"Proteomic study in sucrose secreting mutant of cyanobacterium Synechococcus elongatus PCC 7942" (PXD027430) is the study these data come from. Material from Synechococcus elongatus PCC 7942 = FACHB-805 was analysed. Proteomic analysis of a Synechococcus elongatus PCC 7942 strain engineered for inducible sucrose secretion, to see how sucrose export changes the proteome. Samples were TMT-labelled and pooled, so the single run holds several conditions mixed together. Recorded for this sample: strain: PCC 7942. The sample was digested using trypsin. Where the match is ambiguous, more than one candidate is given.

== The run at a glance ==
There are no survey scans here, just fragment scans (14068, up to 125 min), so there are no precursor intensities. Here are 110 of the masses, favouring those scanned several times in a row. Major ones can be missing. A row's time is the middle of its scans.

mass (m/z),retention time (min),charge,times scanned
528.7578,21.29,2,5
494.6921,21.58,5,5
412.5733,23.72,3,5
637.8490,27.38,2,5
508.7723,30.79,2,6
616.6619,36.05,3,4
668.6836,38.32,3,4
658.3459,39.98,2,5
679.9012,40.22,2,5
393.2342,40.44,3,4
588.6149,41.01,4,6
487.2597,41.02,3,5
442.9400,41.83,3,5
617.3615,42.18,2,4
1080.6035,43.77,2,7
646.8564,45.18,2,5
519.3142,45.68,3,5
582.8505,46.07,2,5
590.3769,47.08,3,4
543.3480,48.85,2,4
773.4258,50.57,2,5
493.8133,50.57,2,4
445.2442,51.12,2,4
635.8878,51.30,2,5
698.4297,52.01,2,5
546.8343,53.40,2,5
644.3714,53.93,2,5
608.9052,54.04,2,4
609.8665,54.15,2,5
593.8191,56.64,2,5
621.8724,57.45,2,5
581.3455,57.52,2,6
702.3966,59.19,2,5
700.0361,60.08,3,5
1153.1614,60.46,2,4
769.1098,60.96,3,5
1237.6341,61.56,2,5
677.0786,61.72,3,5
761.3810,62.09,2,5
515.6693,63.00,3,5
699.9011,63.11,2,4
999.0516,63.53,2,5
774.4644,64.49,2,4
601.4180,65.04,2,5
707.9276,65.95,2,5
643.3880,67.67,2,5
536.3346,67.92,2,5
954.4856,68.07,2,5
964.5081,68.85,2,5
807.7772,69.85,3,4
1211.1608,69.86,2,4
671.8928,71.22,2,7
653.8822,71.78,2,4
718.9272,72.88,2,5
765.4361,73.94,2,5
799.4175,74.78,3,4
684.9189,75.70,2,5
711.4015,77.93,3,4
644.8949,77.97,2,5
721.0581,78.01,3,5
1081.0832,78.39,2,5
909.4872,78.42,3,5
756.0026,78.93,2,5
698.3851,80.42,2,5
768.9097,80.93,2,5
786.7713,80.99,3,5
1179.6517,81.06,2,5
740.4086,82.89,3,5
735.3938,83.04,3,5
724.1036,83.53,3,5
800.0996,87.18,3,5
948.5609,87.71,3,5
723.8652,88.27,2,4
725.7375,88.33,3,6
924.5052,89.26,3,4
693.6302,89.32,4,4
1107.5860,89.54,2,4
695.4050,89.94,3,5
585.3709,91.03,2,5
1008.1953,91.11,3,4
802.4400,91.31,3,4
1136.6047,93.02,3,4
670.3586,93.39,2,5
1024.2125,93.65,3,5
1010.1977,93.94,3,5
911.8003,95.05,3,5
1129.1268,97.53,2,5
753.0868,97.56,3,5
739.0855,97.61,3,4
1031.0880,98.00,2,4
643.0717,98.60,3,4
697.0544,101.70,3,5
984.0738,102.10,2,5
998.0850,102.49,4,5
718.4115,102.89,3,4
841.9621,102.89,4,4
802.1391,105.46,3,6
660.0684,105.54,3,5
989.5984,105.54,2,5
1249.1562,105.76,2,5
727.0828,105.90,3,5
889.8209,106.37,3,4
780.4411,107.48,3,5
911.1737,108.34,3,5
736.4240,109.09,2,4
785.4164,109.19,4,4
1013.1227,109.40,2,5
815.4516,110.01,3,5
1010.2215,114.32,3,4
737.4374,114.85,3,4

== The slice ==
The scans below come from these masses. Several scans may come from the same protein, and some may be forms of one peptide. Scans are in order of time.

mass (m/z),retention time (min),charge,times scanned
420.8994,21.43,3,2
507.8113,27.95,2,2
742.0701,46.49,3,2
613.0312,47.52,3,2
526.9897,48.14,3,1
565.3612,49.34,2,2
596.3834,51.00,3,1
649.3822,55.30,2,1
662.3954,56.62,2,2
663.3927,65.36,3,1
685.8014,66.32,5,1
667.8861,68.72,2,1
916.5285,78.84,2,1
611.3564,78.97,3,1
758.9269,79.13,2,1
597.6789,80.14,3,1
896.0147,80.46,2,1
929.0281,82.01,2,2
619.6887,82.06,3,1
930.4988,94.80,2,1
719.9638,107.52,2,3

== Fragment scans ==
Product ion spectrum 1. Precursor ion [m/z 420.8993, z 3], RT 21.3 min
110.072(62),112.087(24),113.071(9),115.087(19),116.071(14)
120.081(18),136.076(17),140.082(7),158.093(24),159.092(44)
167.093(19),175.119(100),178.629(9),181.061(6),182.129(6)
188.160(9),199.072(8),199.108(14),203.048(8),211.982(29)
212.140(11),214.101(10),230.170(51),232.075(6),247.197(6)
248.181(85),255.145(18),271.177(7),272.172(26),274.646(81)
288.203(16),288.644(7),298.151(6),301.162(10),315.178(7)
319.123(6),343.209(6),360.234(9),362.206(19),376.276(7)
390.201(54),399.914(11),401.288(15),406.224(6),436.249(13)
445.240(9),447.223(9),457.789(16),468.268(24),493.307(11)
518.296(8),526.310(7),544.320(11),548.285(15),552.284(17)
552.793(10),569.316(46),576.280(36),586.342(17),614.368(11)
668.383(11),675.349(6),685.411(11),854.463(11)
Suggested sequence: [TMT6plex]-C[Carbamidomethyl]WVTGRPR (confidence 99%)
Protein: Small ribosomal subunit protein uS14 (rpsN, P52858)
Marked peaks: 112.087 Imm-R-NH3; 158.093 y1-NH3; 159.092 Imm-W; 175.119 y1; 230.170 intact tag; 255.145 y2-NH3; 272.172 y2; 315.178 internal TGR; 343.209 y6²⁺; 362.206 a1; 390.201 b1; 436.249 y7²⁺; 468.268 y4-NH3; 548.285 a2; 569.316 y5-NH3; 576.280 b2; 586.342 y5; 668.383 y6-NH3; 675.349 b3; 685.411 y6; 854.463 y7-NH3

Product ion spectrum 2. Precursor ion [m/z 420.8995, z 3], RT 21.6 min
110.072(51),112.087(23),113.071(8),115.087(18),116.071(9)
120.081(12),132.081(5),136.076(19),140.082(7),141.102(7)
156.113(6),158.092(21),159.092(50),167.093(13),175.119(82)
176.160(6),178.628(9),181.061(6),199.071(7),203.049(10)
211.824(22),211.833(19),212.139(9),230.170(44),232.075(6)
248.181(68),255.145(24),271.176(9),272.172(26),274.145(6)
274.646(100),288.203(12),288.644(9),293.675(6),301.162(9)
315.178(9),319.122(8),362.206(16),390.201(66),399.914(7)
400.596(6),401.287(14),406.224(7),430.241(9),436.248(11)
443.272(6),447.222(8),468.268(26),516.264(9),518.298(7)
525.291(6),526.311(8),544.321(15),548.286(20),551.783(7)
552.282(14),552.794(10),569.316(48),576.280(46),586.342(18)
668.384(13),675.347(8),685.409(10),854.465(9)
The same precursor as scan 1 and at about the same time. Recurring here: scan 1's b1, b2, b3, y1, y2, y5, y6 and y7²⁺.
Suggested sequence: [TMT6plex]-C[Carbamidomethyl]WVTGRPR (confidence 99%)
Protein: Small ribosomal subunit protein uS14 (rpsN, P52858)
Marked peaks: 112.087 Imm-R-NH3; 158.092 y1-NH3; 159.092 Imm-W; 175.119 y1; 230.170 intact tag; 255.145 y2-NH3; 272.172 y2; 293.675 y5²⁺; 315.178 internal TGR; 362.206 a1; 390.201 b1; 436.248 y7²⁺; 468.268 y4-NH3; 548.286 a2; 569.316 y5-NH3; 576.280 b2; 586.342 y5; 668.384 y6-NH3; 675.347 b3; 685.409 y6; 854.465 y7-NH3

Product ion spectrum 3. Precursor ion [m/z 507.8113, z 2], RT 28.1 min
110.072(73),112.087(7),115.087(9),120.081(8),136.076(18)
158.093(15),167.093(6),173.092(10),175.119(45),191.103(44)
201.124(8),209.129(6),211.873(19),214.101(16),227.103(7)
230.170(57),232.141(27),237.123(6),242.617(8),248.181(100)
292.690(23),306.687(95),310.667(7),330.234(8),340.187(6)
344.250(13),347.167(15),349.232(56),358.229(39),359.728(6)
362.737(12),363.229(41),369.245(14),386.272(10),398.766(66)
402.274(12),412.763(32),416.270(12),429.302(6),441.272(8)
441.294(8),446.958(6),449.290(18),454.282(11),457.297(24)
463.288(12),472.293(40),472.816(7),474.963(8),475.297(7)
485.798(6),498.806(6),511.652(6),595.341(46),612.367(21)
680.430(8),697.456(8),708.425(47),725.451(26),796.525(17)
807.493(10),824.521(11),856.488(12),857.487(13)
Suggested sequence: [TMT6plex]-RPELVTA (confidence 60%)
Protein: Ribulose-phosphate 3-epimerase (rpe, Q31QN3), if the peptide is right
Marked peaks: 112.087 Imm-R-NH3; 173.092 y2-H2O; 191.103 y2; 230.170 intact tag; 340.187 internal PEL; 363.229 b4²⁺; 386.272 b1; 412.763 b5²⁺; 454.282 b6-H2O²⁺; 463.288 b6²⁺; 498.806 parent-H2O²⁺; 595.341 b3-NH3; 612.367 b3; 697.456 a4; 708.425 b4-NH3; 725.451 b4; 796.525 a5; 807.493 b5-NH3; 824.521 b5

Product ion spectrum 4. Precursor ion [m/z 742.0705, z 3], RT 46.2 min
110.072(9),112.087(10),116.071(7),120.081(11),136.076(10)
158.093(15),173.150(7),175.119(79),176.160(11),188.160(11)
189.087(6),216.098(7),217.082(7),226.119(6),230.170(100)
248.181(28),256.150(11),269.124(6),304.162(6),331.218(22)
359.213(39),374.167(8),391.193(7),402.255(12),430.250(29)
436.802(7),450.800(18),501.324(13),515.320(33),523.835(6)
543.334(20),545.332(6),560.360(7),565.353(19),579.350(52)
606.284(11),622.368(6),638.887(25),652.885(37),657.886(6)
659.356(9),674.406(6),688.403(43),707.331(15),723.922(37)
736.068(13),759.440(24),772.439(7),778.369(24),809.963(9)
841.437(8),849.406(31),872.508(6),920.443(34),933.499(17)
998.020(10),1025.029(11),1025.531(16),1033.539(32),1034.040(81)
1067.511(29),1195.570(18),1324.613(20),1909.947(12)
Suggested sequence: [TMT6plex]-EALK[TMT6plex]EQFAAATSQSER (confidence 99%)
Protein: Small ribosomal subunit protein uS14 (rpsN, P52858)
Marked peaks: 112.087 Imm-R-NH3; 120.081 Imm-F; 158.093 y1-NH3; 175.119 y1; 189.087 internal TS; 216.098 internal SQ; 217.082 internal SE; 230.170 intact tag; 304.162 y2; 331.218 a1; 359.213 b1; 374.167 y3-NH3; 391.193 y3; 402.255 a2; 430.250 b2; 450.800 b4²⁺; 515.320 b5²⁺; 543.334 b3; 579.350 b6²⁺; 606.284 y5; 652.885 b7²⁺; 688.403 b8²⁺; 707.331 y6; 723.922 b9²⁺; 736.068 parent-H2O³⁺; 759.440 b10²⁺; 778.369 y7; 809.963 b11²⁺; 841.437 y13²⁺; 849.406 y8; 920.443 y9; 933.499 y15²⁺; 1067.511 y10; 1195.570 y11; 1324.613 y12

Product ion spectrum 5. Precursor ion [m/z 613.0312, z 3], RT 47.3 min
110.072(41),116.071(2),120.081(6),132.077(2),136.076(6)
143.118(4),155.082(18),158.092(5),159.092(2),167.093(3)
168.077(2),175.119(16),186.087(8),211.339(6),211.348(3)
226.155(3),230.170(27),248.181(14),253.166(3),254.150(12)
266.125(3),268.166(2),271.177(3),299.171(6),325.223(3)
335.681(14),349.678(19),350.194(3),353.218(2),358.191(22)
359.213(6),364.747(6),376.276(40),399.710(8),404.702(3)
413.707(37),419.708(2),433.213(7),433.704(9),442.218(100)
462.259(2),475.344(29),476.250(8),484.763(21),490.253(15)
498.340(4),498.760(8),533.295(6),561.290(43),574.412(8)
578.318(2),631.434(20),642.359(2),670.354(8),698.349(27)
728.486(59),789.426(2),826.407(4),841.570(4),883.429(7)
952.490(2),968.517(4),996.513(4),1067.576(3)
Suggested sequence: [TMT6plex]-EMAHQGLLPGVVK[TMT6plex] (confidence 99%)
Protein: Small ribosomal subunit protein uS14 (rpsN, P52858)
Marked peaks: 110.072 Imm-H; 155.082 internal PG; 158.092 internal QG-CO; 186.087 internal QG; 230.170 intact tag; 254.150 internal PGV; 266.125 internal HQ; 268.166 internal LPG; 299.171 internal QGL; 349.678 b4²⁺; 353.218 internal PGVV; 359.213 b1; 364.747 y5²⁺; 376.276 y1; 404.702 b5-H2O²⁺; 413.707 b5²⁺; 433.213 b6-H2O²⁺; 433.704 b6-NH3²⁺; 442.218 b6²⁺; 462.259 a2; 475.344 y2; 490.253 b2; 498.760 b7²⁺; 533.295 a3; 561.290 b3; 574.412 y3; 631.434 y4; 670.354 a4; 698.349 b4; 728.486 y5; 826.407 b5; 841.570 y6; 883.429 b6; 968.517 a7; 996.513 b7

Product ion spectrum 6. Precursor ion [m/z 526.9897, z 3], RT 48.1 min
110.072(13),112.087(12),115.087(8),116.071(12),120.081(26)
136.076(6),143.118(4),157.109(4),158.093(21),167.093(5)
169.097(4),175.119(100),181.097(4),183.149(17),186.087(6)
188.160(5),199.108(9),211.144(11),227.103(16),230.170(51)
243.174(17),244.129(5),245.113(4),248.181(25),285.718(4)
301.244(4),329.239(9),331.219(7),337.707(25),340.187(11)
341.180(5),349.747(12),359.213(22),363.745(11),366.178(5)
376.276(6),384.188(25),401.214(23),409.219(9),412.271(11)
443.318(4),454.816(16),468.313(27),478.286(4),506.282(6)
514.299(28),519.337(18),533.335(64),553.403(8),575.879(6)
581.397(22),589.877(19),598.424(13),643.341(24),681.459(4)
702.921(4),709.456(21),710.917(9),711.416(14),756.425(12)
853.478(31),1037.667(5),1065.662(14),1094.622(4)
Suggested sequence: [TMT6plex]-VRLQPLELPER (confidence 99%)
Protein: Alanine-glyoxylate aminotransferase (Synpcc7942_2160, Q31L79)
Marked peaks: 112.087 Imm-R-NH3; 157.109 y1-H2O; 158.093 y1-NH3; 175.119 y1; 183.149 internal PL-CO; 199.108 internal PE-CO; 211.144 internal PL; 227.103 internal PE; 230.170 intact tag; 243.174 b2²⁺; 301.244 a1; 329.239 b1; 340.187 internal PLE; 363.745 b4²⁺; 384.188 y3-NH3; 401.214 y3; 412.271 b5²⁺; 468.313 b2-NH3; 514.299 y4; 533.335 b7²⁺; 581.397 b3-NH3; 589.877 b8²⁺; 598.424 b3; 643.341 y5; 702.921 b10²⁺; 709.456 b4-NH3; 756.425 y6; 853.478 y7; 1037.667 a7; 1065.662 b7; 1094.622 y9

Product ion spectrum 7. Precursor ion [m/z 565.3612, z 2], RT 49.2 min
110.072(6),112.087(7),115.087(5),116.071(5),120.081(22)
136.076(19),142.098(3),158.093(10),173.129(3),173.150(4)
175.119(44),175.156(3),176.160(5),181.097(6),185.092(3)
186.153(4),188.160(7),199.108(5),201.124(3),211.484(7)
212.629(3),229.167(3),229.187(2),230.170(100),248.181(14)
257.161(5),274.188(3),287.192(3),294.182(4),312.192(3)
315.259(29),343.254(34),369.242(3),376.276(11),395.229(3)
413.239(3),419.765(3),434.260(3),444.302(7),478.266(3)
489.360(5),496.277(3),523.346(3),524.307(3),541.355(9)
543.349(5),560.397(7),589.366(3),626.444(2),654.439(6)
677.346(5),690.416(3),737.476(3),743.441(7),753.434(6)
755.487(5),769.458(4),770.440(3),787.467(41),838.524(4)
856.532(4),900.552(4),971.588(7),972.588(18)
Suggested sequence: [TMT6plex]-LPTLTTVR (confidence 99%)
Protein: Alanine-glyoxylate aminotransferase (Synpcc7942_2160, Q31L79)
Marked peaks: 112.087 Imm-R-NH3; 158.093 y1-NH3; 175.119 y1; 230.170 intact tag; 257.161 y2-NH3; 274.188 y2; 294.182 internal PTL-H2O; 312.192 internal PTL; 315.259 a1; 343.254 b1; 413.239 internal PTLT; 523.346 b3-H2O; 541.355 b3; 589.366 y5; 626.444 a4; 654.439 b4; 690.416 y6; 737.476 b5-H2O; 755.487 b5; 769.458 y7-H2O; 770.440 y7-NH3; 787.467 y7; 838.524 b6-H2O; 856.532 b6

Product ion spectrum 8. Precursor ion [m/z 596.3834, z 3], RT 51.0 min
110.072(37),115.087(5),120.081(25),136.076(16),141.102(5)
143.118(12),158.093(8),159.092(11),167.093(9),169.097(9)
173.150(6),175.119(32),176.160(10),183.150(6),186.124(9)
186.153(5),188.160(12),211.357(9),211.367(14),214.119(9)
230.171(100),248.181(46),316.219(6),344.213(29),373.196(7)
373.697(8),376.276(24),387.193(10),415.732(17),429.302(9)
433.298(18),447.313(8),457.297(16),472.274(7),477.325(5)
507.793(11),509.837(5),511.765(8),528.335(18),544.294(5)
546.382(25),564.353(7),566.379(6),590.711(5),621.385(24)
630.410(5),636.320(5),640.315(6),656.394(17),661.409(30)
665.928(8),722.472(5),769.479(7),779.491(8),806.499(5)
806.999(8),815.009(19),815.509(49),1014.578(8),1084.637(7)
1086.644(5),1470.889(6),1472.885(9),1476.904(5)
Suggested sequence: [TMT6plex]-NLAQIK[TMT6plex]DLGK[TMT6plex] (confidence 99%)
Protein: Ribulose-phosphate 3-epimerase (rpe, Q31QN3)
Marked peaks: 230.171 intact tag; 316.219 a1; 344.213 b1; 376.276 y1; 429.302 a2; 433.298 y2; 457.297 b2; 509.837 y5²⁺; 528.335 b3; 546.382 y3; 566.379 y6²⁺; 590.711 parent-NH3³⁺; 621.385 b7²⁺; 630.410 y7²⁺; 656.394 b4; 661.409 y4; 665.928 y8²⁺; 722.472 y9²⁺; 769.479 b5

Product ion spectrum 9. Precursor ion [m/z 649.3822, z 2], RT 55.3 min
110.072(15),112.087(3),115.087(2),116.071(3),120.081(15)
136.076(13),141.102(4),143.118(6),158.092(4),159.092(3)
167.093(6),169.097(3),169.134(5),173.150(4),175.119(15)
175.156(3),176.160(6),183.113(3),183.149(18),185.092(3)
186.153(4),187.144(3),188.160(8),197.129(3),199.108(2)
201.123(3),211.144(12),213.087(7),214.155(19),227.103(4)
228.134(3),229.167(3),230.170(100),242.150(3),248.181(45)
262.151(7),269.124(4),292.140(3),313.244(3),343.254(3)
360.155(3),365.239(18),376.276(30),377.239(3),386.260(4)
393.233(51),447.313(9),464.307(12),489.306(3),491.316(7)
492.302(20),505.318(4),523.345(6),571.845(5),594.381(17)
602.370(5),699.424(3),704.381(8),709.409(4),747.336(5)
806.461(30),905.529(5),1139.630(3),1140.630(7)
Suggested sequence: [TMT6plex]-YVPDFAK[TMT6plex] (confidence 99%)
Protein: Ribulose-phosphate 3-epimerase (rpe, Q31QN3)
Marked peaks: 120.081 Imm-F; 136.076 Imm-Y; 230.170 intact tag; 360.155 internal PDF; 365.239 a1; 376.276 y1; 393.233 b1; 447.313 y2; 464.307 a2; 492.302 b2; 594.381 y3; 704.381 b4; 709.409 y4; 806.461 y5; 905.529 y6

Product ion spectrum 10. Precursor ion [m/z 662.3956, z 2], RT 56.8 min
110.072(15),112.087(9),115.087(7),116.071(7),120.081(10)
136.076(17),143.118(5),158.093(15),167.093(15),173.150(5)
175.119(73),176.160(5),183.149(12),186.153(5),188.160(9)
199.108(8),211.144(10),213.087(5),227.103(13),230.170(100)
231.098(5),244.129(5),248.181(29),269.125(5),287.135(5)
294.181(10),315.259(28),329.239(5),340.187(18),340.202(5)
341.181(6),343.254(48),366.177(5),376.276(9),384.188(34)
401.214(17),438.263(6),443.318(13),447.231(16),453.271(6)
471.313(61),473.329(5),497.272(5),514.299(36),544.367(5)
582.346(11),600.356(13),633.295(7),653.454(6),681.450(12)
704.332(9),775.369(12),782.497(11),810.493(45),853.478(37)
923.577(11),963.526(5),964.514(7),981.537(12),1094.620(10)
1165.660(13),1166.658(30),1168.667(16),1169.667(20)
Against scan 6, this peptide measures about 255.17 Da lighter. The peaks in common include scan 6's y1, y3, y4 and y7. Shifted by that mass: scan 6's b3 to 343.254 (b1 here), b7 to 810.493 (b5 here).
Suggested sequence: [TMT6plex]-LQPLELPER (confidence 99%)
Protein: Alanine-glyoxylate aminotransferase (Synpcc7942_2160, Q31L79)
Marked peaks: 112.087 Imm-R-NH3; 158.093 y1-NH3; 175.119 y1; 183.149 internal PL-CO; 199.108 internal PE-CO; 211.144 internal PL; 227.103 internal PE; 230.170 intact tag; 287.135 y2-NH3; 315.259 a1; 340.187 internal PLE; 343.254 b1; 384.188 y3-NH3; 401.214 y3; 443.318 a2; 453.271 internal PLEL; 471.313 b2; 497.272 y4-NH3; 514.299 y4; 653.454 a4; 681.450 b4; 782.497 a5; 810.493 b5; 853.478 y7; 923.577 b6; 963.526 y8-H2O; 964.514 y8-NH3; 981.537 y8

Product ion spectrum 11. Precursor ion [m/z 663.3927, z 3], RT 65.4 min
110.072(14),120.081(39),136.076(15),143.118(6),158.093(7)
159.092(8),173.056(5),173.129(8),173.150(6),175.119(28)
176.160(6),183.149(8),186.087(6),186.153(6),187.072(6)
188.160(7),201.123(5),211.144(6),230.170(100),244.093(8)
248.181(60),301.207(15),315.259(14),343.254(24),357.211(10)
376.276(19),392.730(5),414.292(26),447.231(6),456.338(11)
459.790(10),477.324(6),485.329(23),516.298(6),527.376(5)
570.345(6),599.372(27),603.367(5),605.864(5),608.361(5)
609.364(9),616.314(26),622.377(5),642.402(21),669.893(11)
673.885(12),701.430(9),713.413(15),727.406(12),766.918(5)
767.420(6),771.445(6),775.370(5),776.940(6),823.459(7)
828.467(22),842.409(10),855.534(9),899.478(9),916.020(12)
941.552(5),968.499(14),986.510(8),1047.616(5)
Suggested sequence: [TMT6plex]-LIADEGIETVWK[TMT6plex]R (confidence 99%)
Protein: Alanine-glyoxylate aminotransferase (Synpcc7942_2160, Q31L79)
Marked peaks: 158.093 y1-NH3; 159.092 Imm-W; 175.119 y1; 230.170 intact tag; 315.259 a1; 343.254 b1; 456.338 b2; 459.790 y5²⁺; 527.376 b3; 609.364 y8²⁺; 642.402 b4; 673.885 y9²⁺; 701.430 y3-NH3; 766.918 y11²⁺; 767.420 y11²⁺ iso1; 771.445 b5; 823.459 y12²⁺; 828.467 b6; 941.552 b7; 1047.616 y6

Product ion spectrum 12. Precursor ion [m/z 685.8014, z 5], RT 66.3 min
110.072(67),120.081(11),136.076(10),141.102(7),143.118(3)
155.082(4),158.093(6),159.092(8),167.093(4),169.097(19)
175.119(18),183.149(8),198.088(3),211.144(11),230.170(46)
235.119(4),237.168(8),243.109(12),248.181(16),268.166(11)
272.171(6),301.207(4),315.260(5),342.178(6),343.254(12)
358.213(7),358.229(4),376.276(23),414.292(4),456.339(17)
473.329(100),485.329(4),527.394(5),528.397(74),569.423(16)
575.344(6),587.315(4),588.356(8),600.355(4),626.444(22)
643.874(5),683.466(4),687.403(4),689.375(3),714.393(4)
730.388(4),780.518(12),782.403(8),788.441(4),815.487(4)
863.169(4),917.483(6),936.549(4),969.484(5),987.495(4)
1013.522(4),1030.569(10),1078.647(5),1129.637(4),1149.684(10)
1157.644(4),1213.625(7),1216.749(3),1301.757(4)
Suggested sequence: [TMT6plex]-LLLGPGPSNAHPAVLEAISRPPIGHLDPK[TMT6plex] (confidence 99%)
Protein: Alanine-glyoxylate aminotransferase (Synpcc7942_2160, Q31L79)
Marked peaks: 110.072 Imm-H; 141.102 internal PA-CO; 155.082 internal GP; 169.097 internal PA; 183.149 internal PI-CO; 211.144 internal PI; 230.170 intact tag; 235.119 internal HP; 237.168 y2²⁺; 268.166 internal LGP; 315.260 a1; 343.254 b1; 376.276 y1; 456.339 b2; 473.329 y2; 569.423 b3; 588.356 y3; 626.444 b4; 643.874 b11²⁺; 780.518 b6; 815.487 y13²⁺; 863.169 b24³⁺; 936.549 y15²⁺; 1078.647 b9; 1149.684 b10

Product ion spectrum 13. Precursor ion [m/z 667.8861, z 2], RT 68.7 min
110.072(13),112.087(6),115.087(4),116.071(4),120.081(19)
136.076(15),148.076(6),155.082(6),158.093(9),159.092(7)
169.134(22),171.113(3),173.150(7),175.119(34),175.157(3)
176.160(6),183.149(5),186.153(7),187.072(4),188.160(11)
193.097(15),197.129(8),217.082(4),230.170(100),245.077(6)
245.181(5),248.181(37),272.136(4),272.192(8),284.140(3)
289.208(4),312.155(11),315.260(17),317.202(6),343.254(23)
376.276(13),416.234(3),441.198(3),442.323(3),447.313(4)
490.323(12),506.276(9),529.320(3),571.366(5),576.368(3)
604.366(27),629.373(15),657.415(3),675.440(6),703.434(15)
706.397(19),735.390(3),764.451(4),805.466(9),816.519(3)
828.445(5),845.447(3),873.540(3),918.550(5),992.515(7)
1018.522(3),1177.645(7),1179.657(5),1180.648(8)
Suggested sequence: [TMT6plex]-LFTDVLAGNR (confidence 99%)
Protein: HAD-superfamily phosphatase subfamily IIIA (Synpcc7942_2396, Q31KJ3)
Marked peaks: 112.087 Imm-R-NH3; 120.081 Imm-F; 158.093 y1-NH3; 175.119 y1; 230.170 intact tag; 272.136 y2-NH3; 315.260 a1; 343.254 b1; 490.323 b2; 629.373 y6; 706.397 b4; 805.466 b5; 845.447 y8; 918.550 b6; 992.515 y9

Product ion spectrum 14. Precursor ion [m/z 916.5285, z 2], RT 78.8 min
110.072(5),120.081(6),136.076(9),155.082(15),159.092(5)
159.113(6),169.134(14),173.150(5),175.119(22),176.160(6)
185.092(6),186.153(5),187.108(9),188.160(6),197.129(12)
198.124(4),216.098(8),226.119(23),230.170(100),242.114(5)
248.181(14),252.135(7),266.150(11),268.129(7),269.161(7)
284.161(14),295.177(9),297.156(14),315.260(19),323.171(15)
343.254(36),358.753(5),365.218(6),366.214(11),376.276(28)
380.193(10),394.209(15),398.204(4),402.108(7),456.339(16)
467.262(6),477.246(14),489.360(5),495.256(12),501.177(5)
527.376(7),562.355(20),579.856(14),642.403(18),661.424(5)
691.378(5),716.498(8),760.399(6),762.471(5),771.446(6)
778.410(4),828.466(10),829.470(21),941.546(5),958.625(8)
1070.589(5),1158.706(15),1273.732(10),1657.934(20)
Against scan 11, the neutral mass is about 156.11 Da lighter. The peaks in common include that scan's b1, b2, b3, b4, b5, b6 and b7.
Suggested sequence: [TMT6plex]-LIADEGIETVWK[TMT6plex] (confidence 99%)
Protein: Alanine-glyoxylate aminotransferase (Synpcc7942_2160, Q31L79)
Marked peaks: 159.092 Imm-W; 230.170 intact tag; 315.260 a1; 343.254 b1; 376.276 y1; 456.339 b2; 527.376 b3; 562.355 y2; 642.403 b4; 661.424 y3; 762.471 y4; 771.446 b5; 828.466 b6; 941.546 b7; 1070.589 b8

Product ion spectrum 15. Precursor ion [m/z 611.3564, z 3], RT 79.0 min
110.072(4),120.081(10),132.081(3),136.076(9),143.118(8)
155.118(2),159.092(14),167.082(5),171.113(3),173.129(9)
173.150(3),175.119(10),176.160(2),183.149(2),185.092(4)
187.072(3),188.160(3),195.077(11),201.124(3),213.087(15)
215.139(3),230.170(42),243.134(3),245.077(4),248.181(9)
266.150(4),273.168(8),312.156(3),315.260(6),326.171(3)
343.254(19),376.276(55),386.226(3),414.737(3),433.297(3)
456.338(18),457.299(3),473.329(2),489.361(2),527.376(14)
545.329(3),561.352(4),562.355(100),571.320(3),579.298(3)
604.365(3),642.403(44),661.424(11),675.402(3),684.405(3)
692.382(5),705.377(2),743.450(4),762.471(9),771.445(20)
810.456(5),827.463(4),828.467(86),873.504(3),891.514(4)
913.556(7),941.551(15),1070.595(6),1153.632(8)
The same neutral mass as scan 14, in a different charge state and at about the same time. Shared peaks include scan 14's b5, b6, b7, b8, y1, y2, y3 and y4.
Suggested sequence: [TMT6plex]-LIADEGIETVWK[TMT6plex] (confidence 99%)
Protein: Alanine-glyoxylate aminotransferase (Synpcc7942_2160, Q31L79)
Marked peaks: 143.118 internal GI-CO; 159.092 Imm-W; 171.113 internal GI; 173.129 internal TV-CO; 187.072 internal AD; 201.124 internal TV; 215.139 internal IE-CO; 230.170 intact tag; 243.134 internal IE; 245.077 internal DE; 273.168 y2-NH3²⁺; 315.260 a1; 343.254 b1; 376.276 y1; 456.338 b2; 527.376 b3; 545.329 y2-NH3; 562.355 y2; 642.403 b4; 661.424 y3; 743.450 a5; 762.471 y4; 771.445 b5; 810.456 b6-H2O; 828.467 b6; 873.504 y5-H2O; 891.514 y5; 913.556 a7; 941.551 b7; 1070.595 b8; 1153.632 b9-H2O

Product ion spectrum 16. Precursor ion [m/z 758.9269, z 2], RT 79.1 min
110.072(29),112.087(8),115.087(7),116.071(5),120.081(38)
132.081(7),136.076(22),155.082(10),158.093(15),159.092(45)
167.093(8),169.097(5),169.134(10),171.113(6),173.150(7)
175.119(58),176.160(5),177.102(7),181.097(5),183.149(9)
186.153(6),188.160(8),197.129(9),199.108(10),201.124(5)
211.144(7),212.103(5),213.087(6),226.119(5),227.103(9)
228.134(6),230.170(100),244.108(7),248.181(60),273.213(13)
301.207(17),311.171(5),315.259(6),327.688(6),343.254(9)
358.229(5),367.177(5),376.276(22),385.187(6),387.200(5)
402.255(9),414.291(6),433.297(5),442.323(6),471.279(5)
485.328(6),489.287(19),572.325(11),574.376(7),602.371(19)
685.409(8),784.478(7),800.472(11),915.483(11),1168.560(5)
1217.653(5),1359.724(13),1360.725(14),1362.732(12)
Suggested sequence: [TMT6plex]-ATSLPTWLGWR (confidence 99%)
Protein: L-cysteine/cystine lyase (Synpcc7942_1255, Q31NT4)
Marked peaks: 112.087 Imm-R-NH3; 158.093 y1-NH3; 159.092 Imm-W; 175.119 y1; 230.170 intact tag; 273.213 a1; 301.207 b1; 367.177 internal PTW-H2O; 385.187 internal PTW; 402.255 b2; 471.279 b3-H2O; 489.287 b3; 574.376 a4; 602.371 b4; 800.472 b6; 915.483 y7

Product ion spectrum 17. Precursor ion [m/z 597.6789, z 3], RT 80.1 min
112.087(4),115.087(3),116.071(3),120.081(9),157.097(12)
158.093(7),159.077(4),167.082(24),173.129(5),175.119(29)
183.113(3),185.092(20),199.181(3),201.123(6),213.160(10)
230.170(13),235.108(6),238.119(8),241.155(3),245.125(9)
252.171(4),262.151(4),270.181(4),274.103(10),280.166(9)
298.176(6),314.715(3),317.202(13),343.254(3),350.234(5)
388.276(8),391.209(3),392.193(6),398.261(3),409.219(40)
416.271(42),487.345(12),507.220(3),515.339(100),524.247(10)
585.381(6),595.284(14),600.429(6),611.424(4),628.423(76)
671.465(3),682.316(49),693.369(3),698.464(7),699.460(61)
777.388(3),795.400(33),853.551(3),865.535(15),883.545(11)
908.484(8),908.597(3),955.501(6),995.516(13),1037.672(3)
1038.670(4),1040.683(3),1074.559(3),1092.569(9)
Suggested sequence: [TMT6plex]-SVVIAPSILSADFSR (confidence 99%)
Protein: Ribulose-phosphate 3-epimerase (rpe, Q31QN3)
Marked peaks: 112.087 Imm-R-NH3; 120.081 Imm-F; 157.097 internal PS-CO; 158.093 y1-NH3; 159.077 internal SA; 167.082 internal PS-H2O; 173.129 internal SI-CO; 175.119 y1; 183.113 internal SI-H2O; 185.092 internal PS; 201.123 internal SI; 213.160 internal VI; 230.170 intact tag; 235.108 internal FS; 245.125 y2-NH3; 262.151 y2; 274.103 internal SAD; 280.166 internal PSI-H2O; 298.176 internal PSI; 317.202 b1; 388.276 a2; 391.209 y3-H2O; 392.193 y3-NH3; 398.261 b2-H2O; 409.219 y3; 416.271 b2; 487.345 a3; 507.220 y4-NH3; 515.339 b3; 524.247 y4; 595.284 y5; 600.429 a4; 628.423 b4; 671.465 a5; 682.316 y6; 699.460 b5; 777.388 y7-H2O; 795.400 y7; 865.535 b7-H2O; 883.545 b7; 908.484 y8; 995.516 y9; 1074.559 y10-H2O; 1092.569 y10
Probably mixed in: [TMT6plex]-LLELPIIR (2+), giving 585.381 b3; 611.424 y5; 698.464 b4; 853.551 y7; 908.597 b6

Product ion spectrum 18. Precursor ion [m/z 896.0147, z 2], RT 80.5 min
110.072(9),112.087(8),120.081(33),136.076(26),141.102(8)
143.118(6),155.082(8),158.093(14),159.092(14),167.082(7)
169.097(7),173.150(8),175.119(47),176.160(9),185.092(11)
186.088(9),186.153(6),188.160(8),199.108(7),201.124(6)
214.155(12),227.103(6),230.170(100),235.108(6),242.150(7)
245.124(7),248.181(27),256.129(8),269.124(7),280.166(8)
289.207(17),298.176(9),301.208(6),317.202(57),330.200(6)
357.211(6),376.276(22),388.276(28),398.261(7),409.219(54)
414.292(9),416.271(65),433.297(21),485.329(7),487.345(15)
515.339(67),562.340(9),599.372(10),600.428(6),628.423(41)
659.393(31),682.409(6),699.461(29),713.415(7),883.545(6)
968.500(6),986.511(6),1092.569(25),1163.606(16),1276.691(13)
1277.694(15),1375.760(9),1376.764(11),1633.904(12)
Same neutral mass as scan 17, at another charge and at about the same time. Shared peaks include scan 17's b2, b3, b4, b5, b7, y1, y3 and y10.
Suggested sequence: [TMT6plex]-SVVIAPSILSADFSR (confidence 99%)
Protein: Ribulose-phosphate 3-epimerase (rpe, Q31QN3)
Marked peaks: 112.087 Imm-R-NH3; 120.081 Imm-F; 141.102 internal AP-CO; 158.093 y1-NH3; 167.082 internal PS-H2O; 169.097 internal AP; 175.119 y1; 185.092 internal PS; 201.124 internal SI; 230.170 intact tag; 235.108 internal FS; 245.124 y2-NH3; 256.129 internal APS; 280.166 internal PSI-H2O; 289.207 a1; 298.176 internal PSI; 317.202 b1; 388.276 a2; 398.261 b2-H2O; 409.219 y3; 416.271 b2; 487.345 a3; 515.339 b3; 600.428 a4; 628.423 b4; 699.461 b5; 883.545 b7; 1092.569 y10; 1163.606 y11; 1276.691 y12; 1277.694 y12 iso1; 1375.760 y13; 1376.764 y13 iso1

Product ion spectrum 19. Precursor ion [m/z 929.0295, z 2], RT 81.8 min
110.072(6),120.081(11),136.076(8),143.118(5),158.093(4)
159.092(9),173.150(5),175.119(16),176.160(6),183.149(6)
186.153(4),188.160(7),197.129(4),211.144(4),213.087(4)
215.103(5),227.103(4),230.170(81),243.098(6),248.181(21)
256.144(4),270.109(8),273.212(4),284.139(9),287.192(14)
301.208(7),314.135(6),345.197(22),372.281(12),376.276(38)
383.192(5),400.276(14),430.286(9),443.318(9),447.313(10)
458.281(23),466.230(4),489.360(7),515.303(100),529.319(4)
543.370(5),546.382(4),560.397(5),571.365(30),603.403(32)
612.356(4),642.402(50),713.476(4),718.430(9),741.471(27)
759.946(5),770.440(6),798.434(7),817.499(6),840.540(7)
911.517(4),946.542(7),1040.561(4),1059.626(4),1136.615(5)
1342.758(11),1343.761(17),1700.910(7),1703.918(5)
Suggested sequence: [TMT6plex]-GLDPWIEVDGGLK[TMT6plex] (confidence 99%)
Protein: Ribulose-phosphate 3-epimerase (rpe, Q31QN3)
Marked peaks: 159.092 Imm-W; 230.170 intact tag; 287.192 b1; 372.281 a2; 376.276 y1; 400.276 b2; 489.360 y2; 515.303 b3; 546.382 y3; 603.403 y4; 612.356 b4; 718.430 y5; 770.440 a5; 798.434 b5; 817.499 y6; 911.517 b6; 946.542 y7; 1040.561 b7; 1059.626 y8; 1342.758 y10; 1343.761 y10 iso1

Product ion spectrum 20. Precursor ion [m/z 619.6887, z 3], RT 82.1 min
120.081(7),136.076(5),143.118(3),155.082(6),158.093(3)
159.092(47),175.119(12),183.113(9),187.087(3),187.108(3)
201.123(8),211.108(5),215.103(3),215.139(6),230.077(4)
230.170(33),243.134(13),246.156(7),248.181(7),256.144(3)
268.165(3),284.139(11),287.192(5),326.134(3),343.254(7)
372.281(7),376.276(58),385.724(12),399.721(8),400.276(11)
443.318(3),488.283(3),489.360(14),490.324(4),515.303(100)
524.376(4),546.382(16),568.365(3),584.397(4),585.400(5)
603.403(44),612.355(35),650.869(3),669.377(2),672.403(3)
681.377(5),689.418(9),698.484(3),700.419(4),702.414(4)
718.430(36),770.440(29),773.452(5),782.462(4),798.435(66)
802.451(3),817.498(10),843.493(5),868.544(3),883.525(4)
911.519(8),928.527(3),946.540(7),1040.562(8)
The same neutral mass as scan 19, at another charge and at about the same time. Shared peaks include scan 19's b7, y1, y2, y3, y4, y5, y6 and y7.
Suggested sequence: [TMT6plex]-GLDPWIEVDGGLK[TMT6plex] (confidence 99%)
Protein: Ribulose-phosphate 3-epimerase (rpe, Q31QN3)
Marked peaks: 159.092 Imm-W; 187.108 internal VD-CO; 215.103 internal VD; 215.139 internal IE-CO; 230.077 internal DGG; 230.170 intact tag; 243.134 internal IE; 256.144 internal PW-CO; 284.139 internal PW; 287.192 b1; 372.281 a2; 376.276 y1; 400.276 b2; 489.360 y2; 515.303 b3; 546.382 y3; 603.403 y4; 612.355 b4; 700.419 y5-H2O; 718.430 y5; 770.440 a5; 798.435 b5; 817.498 y6; 883.525 a6; 911.519 b6; 928.527 y7-H2O; 946.540 y7; 1040.562 b7
Probably mixed in: [TMT6plex]-LFQAPGLQATLLEAR (3+), giving 175.119 y1; 246.156 y2; 488.283 y4; 490.324 b2; 689.418 b4; 702.414 y6; 773.452 y7; 843.493 b6

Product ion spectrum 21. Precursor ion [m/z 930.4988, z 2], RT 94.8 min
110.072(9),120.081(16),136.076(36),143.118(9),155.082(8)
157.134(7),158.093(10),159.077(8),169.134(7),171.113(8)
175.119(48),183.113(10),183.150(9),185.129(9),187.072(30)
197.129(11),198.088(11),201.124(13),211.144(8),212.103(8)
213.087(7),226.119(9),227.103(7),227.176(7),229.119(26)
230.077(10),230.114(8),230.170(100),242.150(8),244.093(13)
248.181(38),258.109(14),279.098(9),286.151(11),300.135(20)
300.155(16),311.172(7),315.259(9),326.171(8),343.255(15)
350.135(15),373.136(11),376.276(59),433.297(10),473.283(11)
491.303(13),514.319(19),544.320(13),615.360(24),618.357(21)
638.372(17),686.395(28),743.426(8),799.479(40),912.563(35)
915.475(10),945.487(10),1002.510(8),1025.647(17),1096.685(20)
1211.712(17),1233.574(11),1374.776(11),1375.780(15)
Suggested sequence: [TMT6plex]-IRQAAEEMGLDLER (confidence 30%)
Protein: HAD-superfamily phosphatase subfamily IIIA (Synpcc7942_2396, Q31KJ3), if the peptide is right
Marked peaks: 158.093 y1-NH3; 175.119 y1; 230.170 intact tag; 286.151 y2-H2O; 315.259 a1; 343.255 b1; 1233.574 y11

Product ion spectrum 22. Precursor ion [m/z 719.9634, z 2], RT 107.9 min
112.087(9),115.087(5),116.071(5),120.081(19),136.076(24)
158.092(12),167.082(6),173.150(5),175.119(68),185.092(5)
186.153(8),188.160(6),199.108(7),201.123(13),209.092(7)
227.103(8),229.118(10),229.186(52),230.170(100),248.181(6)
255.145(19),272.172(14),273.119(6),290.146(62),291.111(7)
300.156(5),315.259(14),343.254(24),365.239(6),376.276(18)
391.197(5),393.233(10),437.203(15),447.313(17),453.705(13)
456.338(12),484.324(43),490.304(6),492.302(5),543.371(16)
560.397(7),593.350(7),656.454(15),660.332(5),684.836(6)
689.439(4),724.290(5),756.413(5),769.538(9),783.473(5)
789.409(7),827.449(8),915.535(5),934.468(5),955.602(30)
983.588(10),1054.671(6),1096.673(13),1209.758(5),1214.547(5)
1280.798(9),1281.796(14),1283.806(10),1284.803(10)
Suggested sequence: [TMT6plex]-LLSILADVLPR (confidence 99%)
Protein: Alanine-glyoxylate aminotransferase (Synpcc7942_2160, Q31L79)
Marked peaks: 112.087 Imm-R-NH3; 158.092 y1-NH3; 175.119 y1; 230.170 intact tag; 255.145 y2-NH3; 272.172 y2; 300.156 internal LAD; 315.259 a1; 343.254 b1; 456.338 b2; 484.324 y4; 492.302 y9²⁺; 543.371 b3; 656.454 b4; 769.538 b5; 783.473 y7; 955.602 b7; 983.588 y9; 1054.671 b8; 1096.673 y10

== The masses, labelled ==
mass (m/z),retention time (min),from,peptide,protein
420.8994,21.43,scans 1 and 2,[TMT6plex]-C[Carbamidomethyl]WVTGRPR,rpsN
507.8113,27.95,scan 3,[TMT6plex]-RPELVTA (uncertain),"rpe, if the peptide is right"
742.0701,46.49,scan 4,[TMT6plex]-EALK[TMT6plex]EQFAAATSQSER,rpsN
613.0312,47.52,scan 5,[TMT6plex]-EMAHQGLLPGVVK[TMT6plex],rpsN
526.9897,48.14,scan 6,[TMT6plex]-VRLQPLELPER,Alanine-glyoxylate aminotransferase (Q31L79)
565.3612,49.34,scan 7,[TMT6plex]-LPTLTTVR,Alanine-glyoxylate aminotransferase (Q31L79)
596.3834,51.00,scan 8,[TMT6plex]-NLAQIK[TMT6plex]DLGK[TMT6plex],rpe
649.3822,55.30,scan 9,[TMT6plex]-YVPDFAK[TMT6plex],rpe
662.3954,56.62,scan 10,[TMT6plex]-LQPLELPER,Alanine-glyoxylate aminotransferase (Q31L79)
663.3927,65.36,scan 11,[TMT6plex]-LIADEGIETVWK[TMT6plex]R,Alanine-glyoxylate aminotransferase (Q31L79)
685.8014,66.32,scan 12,[TMT6plex]-LLLGPGPSNAHPAVLEAISRPPIGHLDPK[TMT6plex],Alanine-glyoxylate aminotransferase (Q31L79)
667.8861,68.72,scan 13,[TMT6plex]-LFTDVLAGNR,HAD-superfamily phosphatase subfamily IIIA (Q31KJ3)
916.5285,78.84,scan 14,[TMT6plex]-LIADEGIETVWK[TMT6plex],Alanine-glyoxylate aminotransferase (Q31L79)
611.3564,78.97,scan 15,[TMT6plex]-LIADEGIETVWK[TMT6plex],Alanine-glyoxylate aminotransferase (Q31L79)
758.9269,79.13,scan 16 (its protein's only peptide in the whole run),[TMT6plex]-ATSLPTWLGWR,L-cysteine/cystine lyase (Q31NT4) (rests on one peptide)
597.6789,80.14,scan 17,[TMT6plex]-SVVIAPSILSADFSR,rpe
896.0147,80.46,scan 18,[TMT6plex]-SVVIAPSILSADFSR,rpe
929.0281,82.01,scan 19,[TMT6plex]-GLDPWIEVDGGLK[TMT6plex],rpe
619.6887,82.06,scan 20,[TMT6plex]-GLDPWIEVDGGLK[TMT6plex],rpe
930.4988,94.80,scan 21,[TMT6plex]-IRQAAEEMGLDLER (only a guess),"HAD-superfamily phosphatase subfamily IIIA (Q31KJ3), if the peptide is right"
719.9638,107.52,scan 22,[TMT6plex]-LLSILADVLPR,Alanine-glyoxylate aminotransferase (Q31L79)

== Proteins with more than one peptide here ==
- Scans 1, 2, 4 and 5: 3 peptides of Small ribosomal subunit protein uS14 (rpsN, P52858). These scans cover residues 25-40, 63-70 and 85-97 of its 100 residues.
- Scans 6, 7, 10, 11, 12, 14, 15 and 22: 7 peptides of Alanine-glyoxylate aminotransferase (Synpcc7942_2160, Q31L79). These scans cover residues 14-53, 276-288, 315-322 and 373-383 of its 384 residues.
- Scans 8, 9, 17, 18, 19 and 20: 4 peptides of Ribulose-phosphate 3-epimerase (rpe, Q31QN3). These scans cover residues 25-39, 98-104, 123-132 and 190-202 of its 247 residues. Scan 3 may belong here too.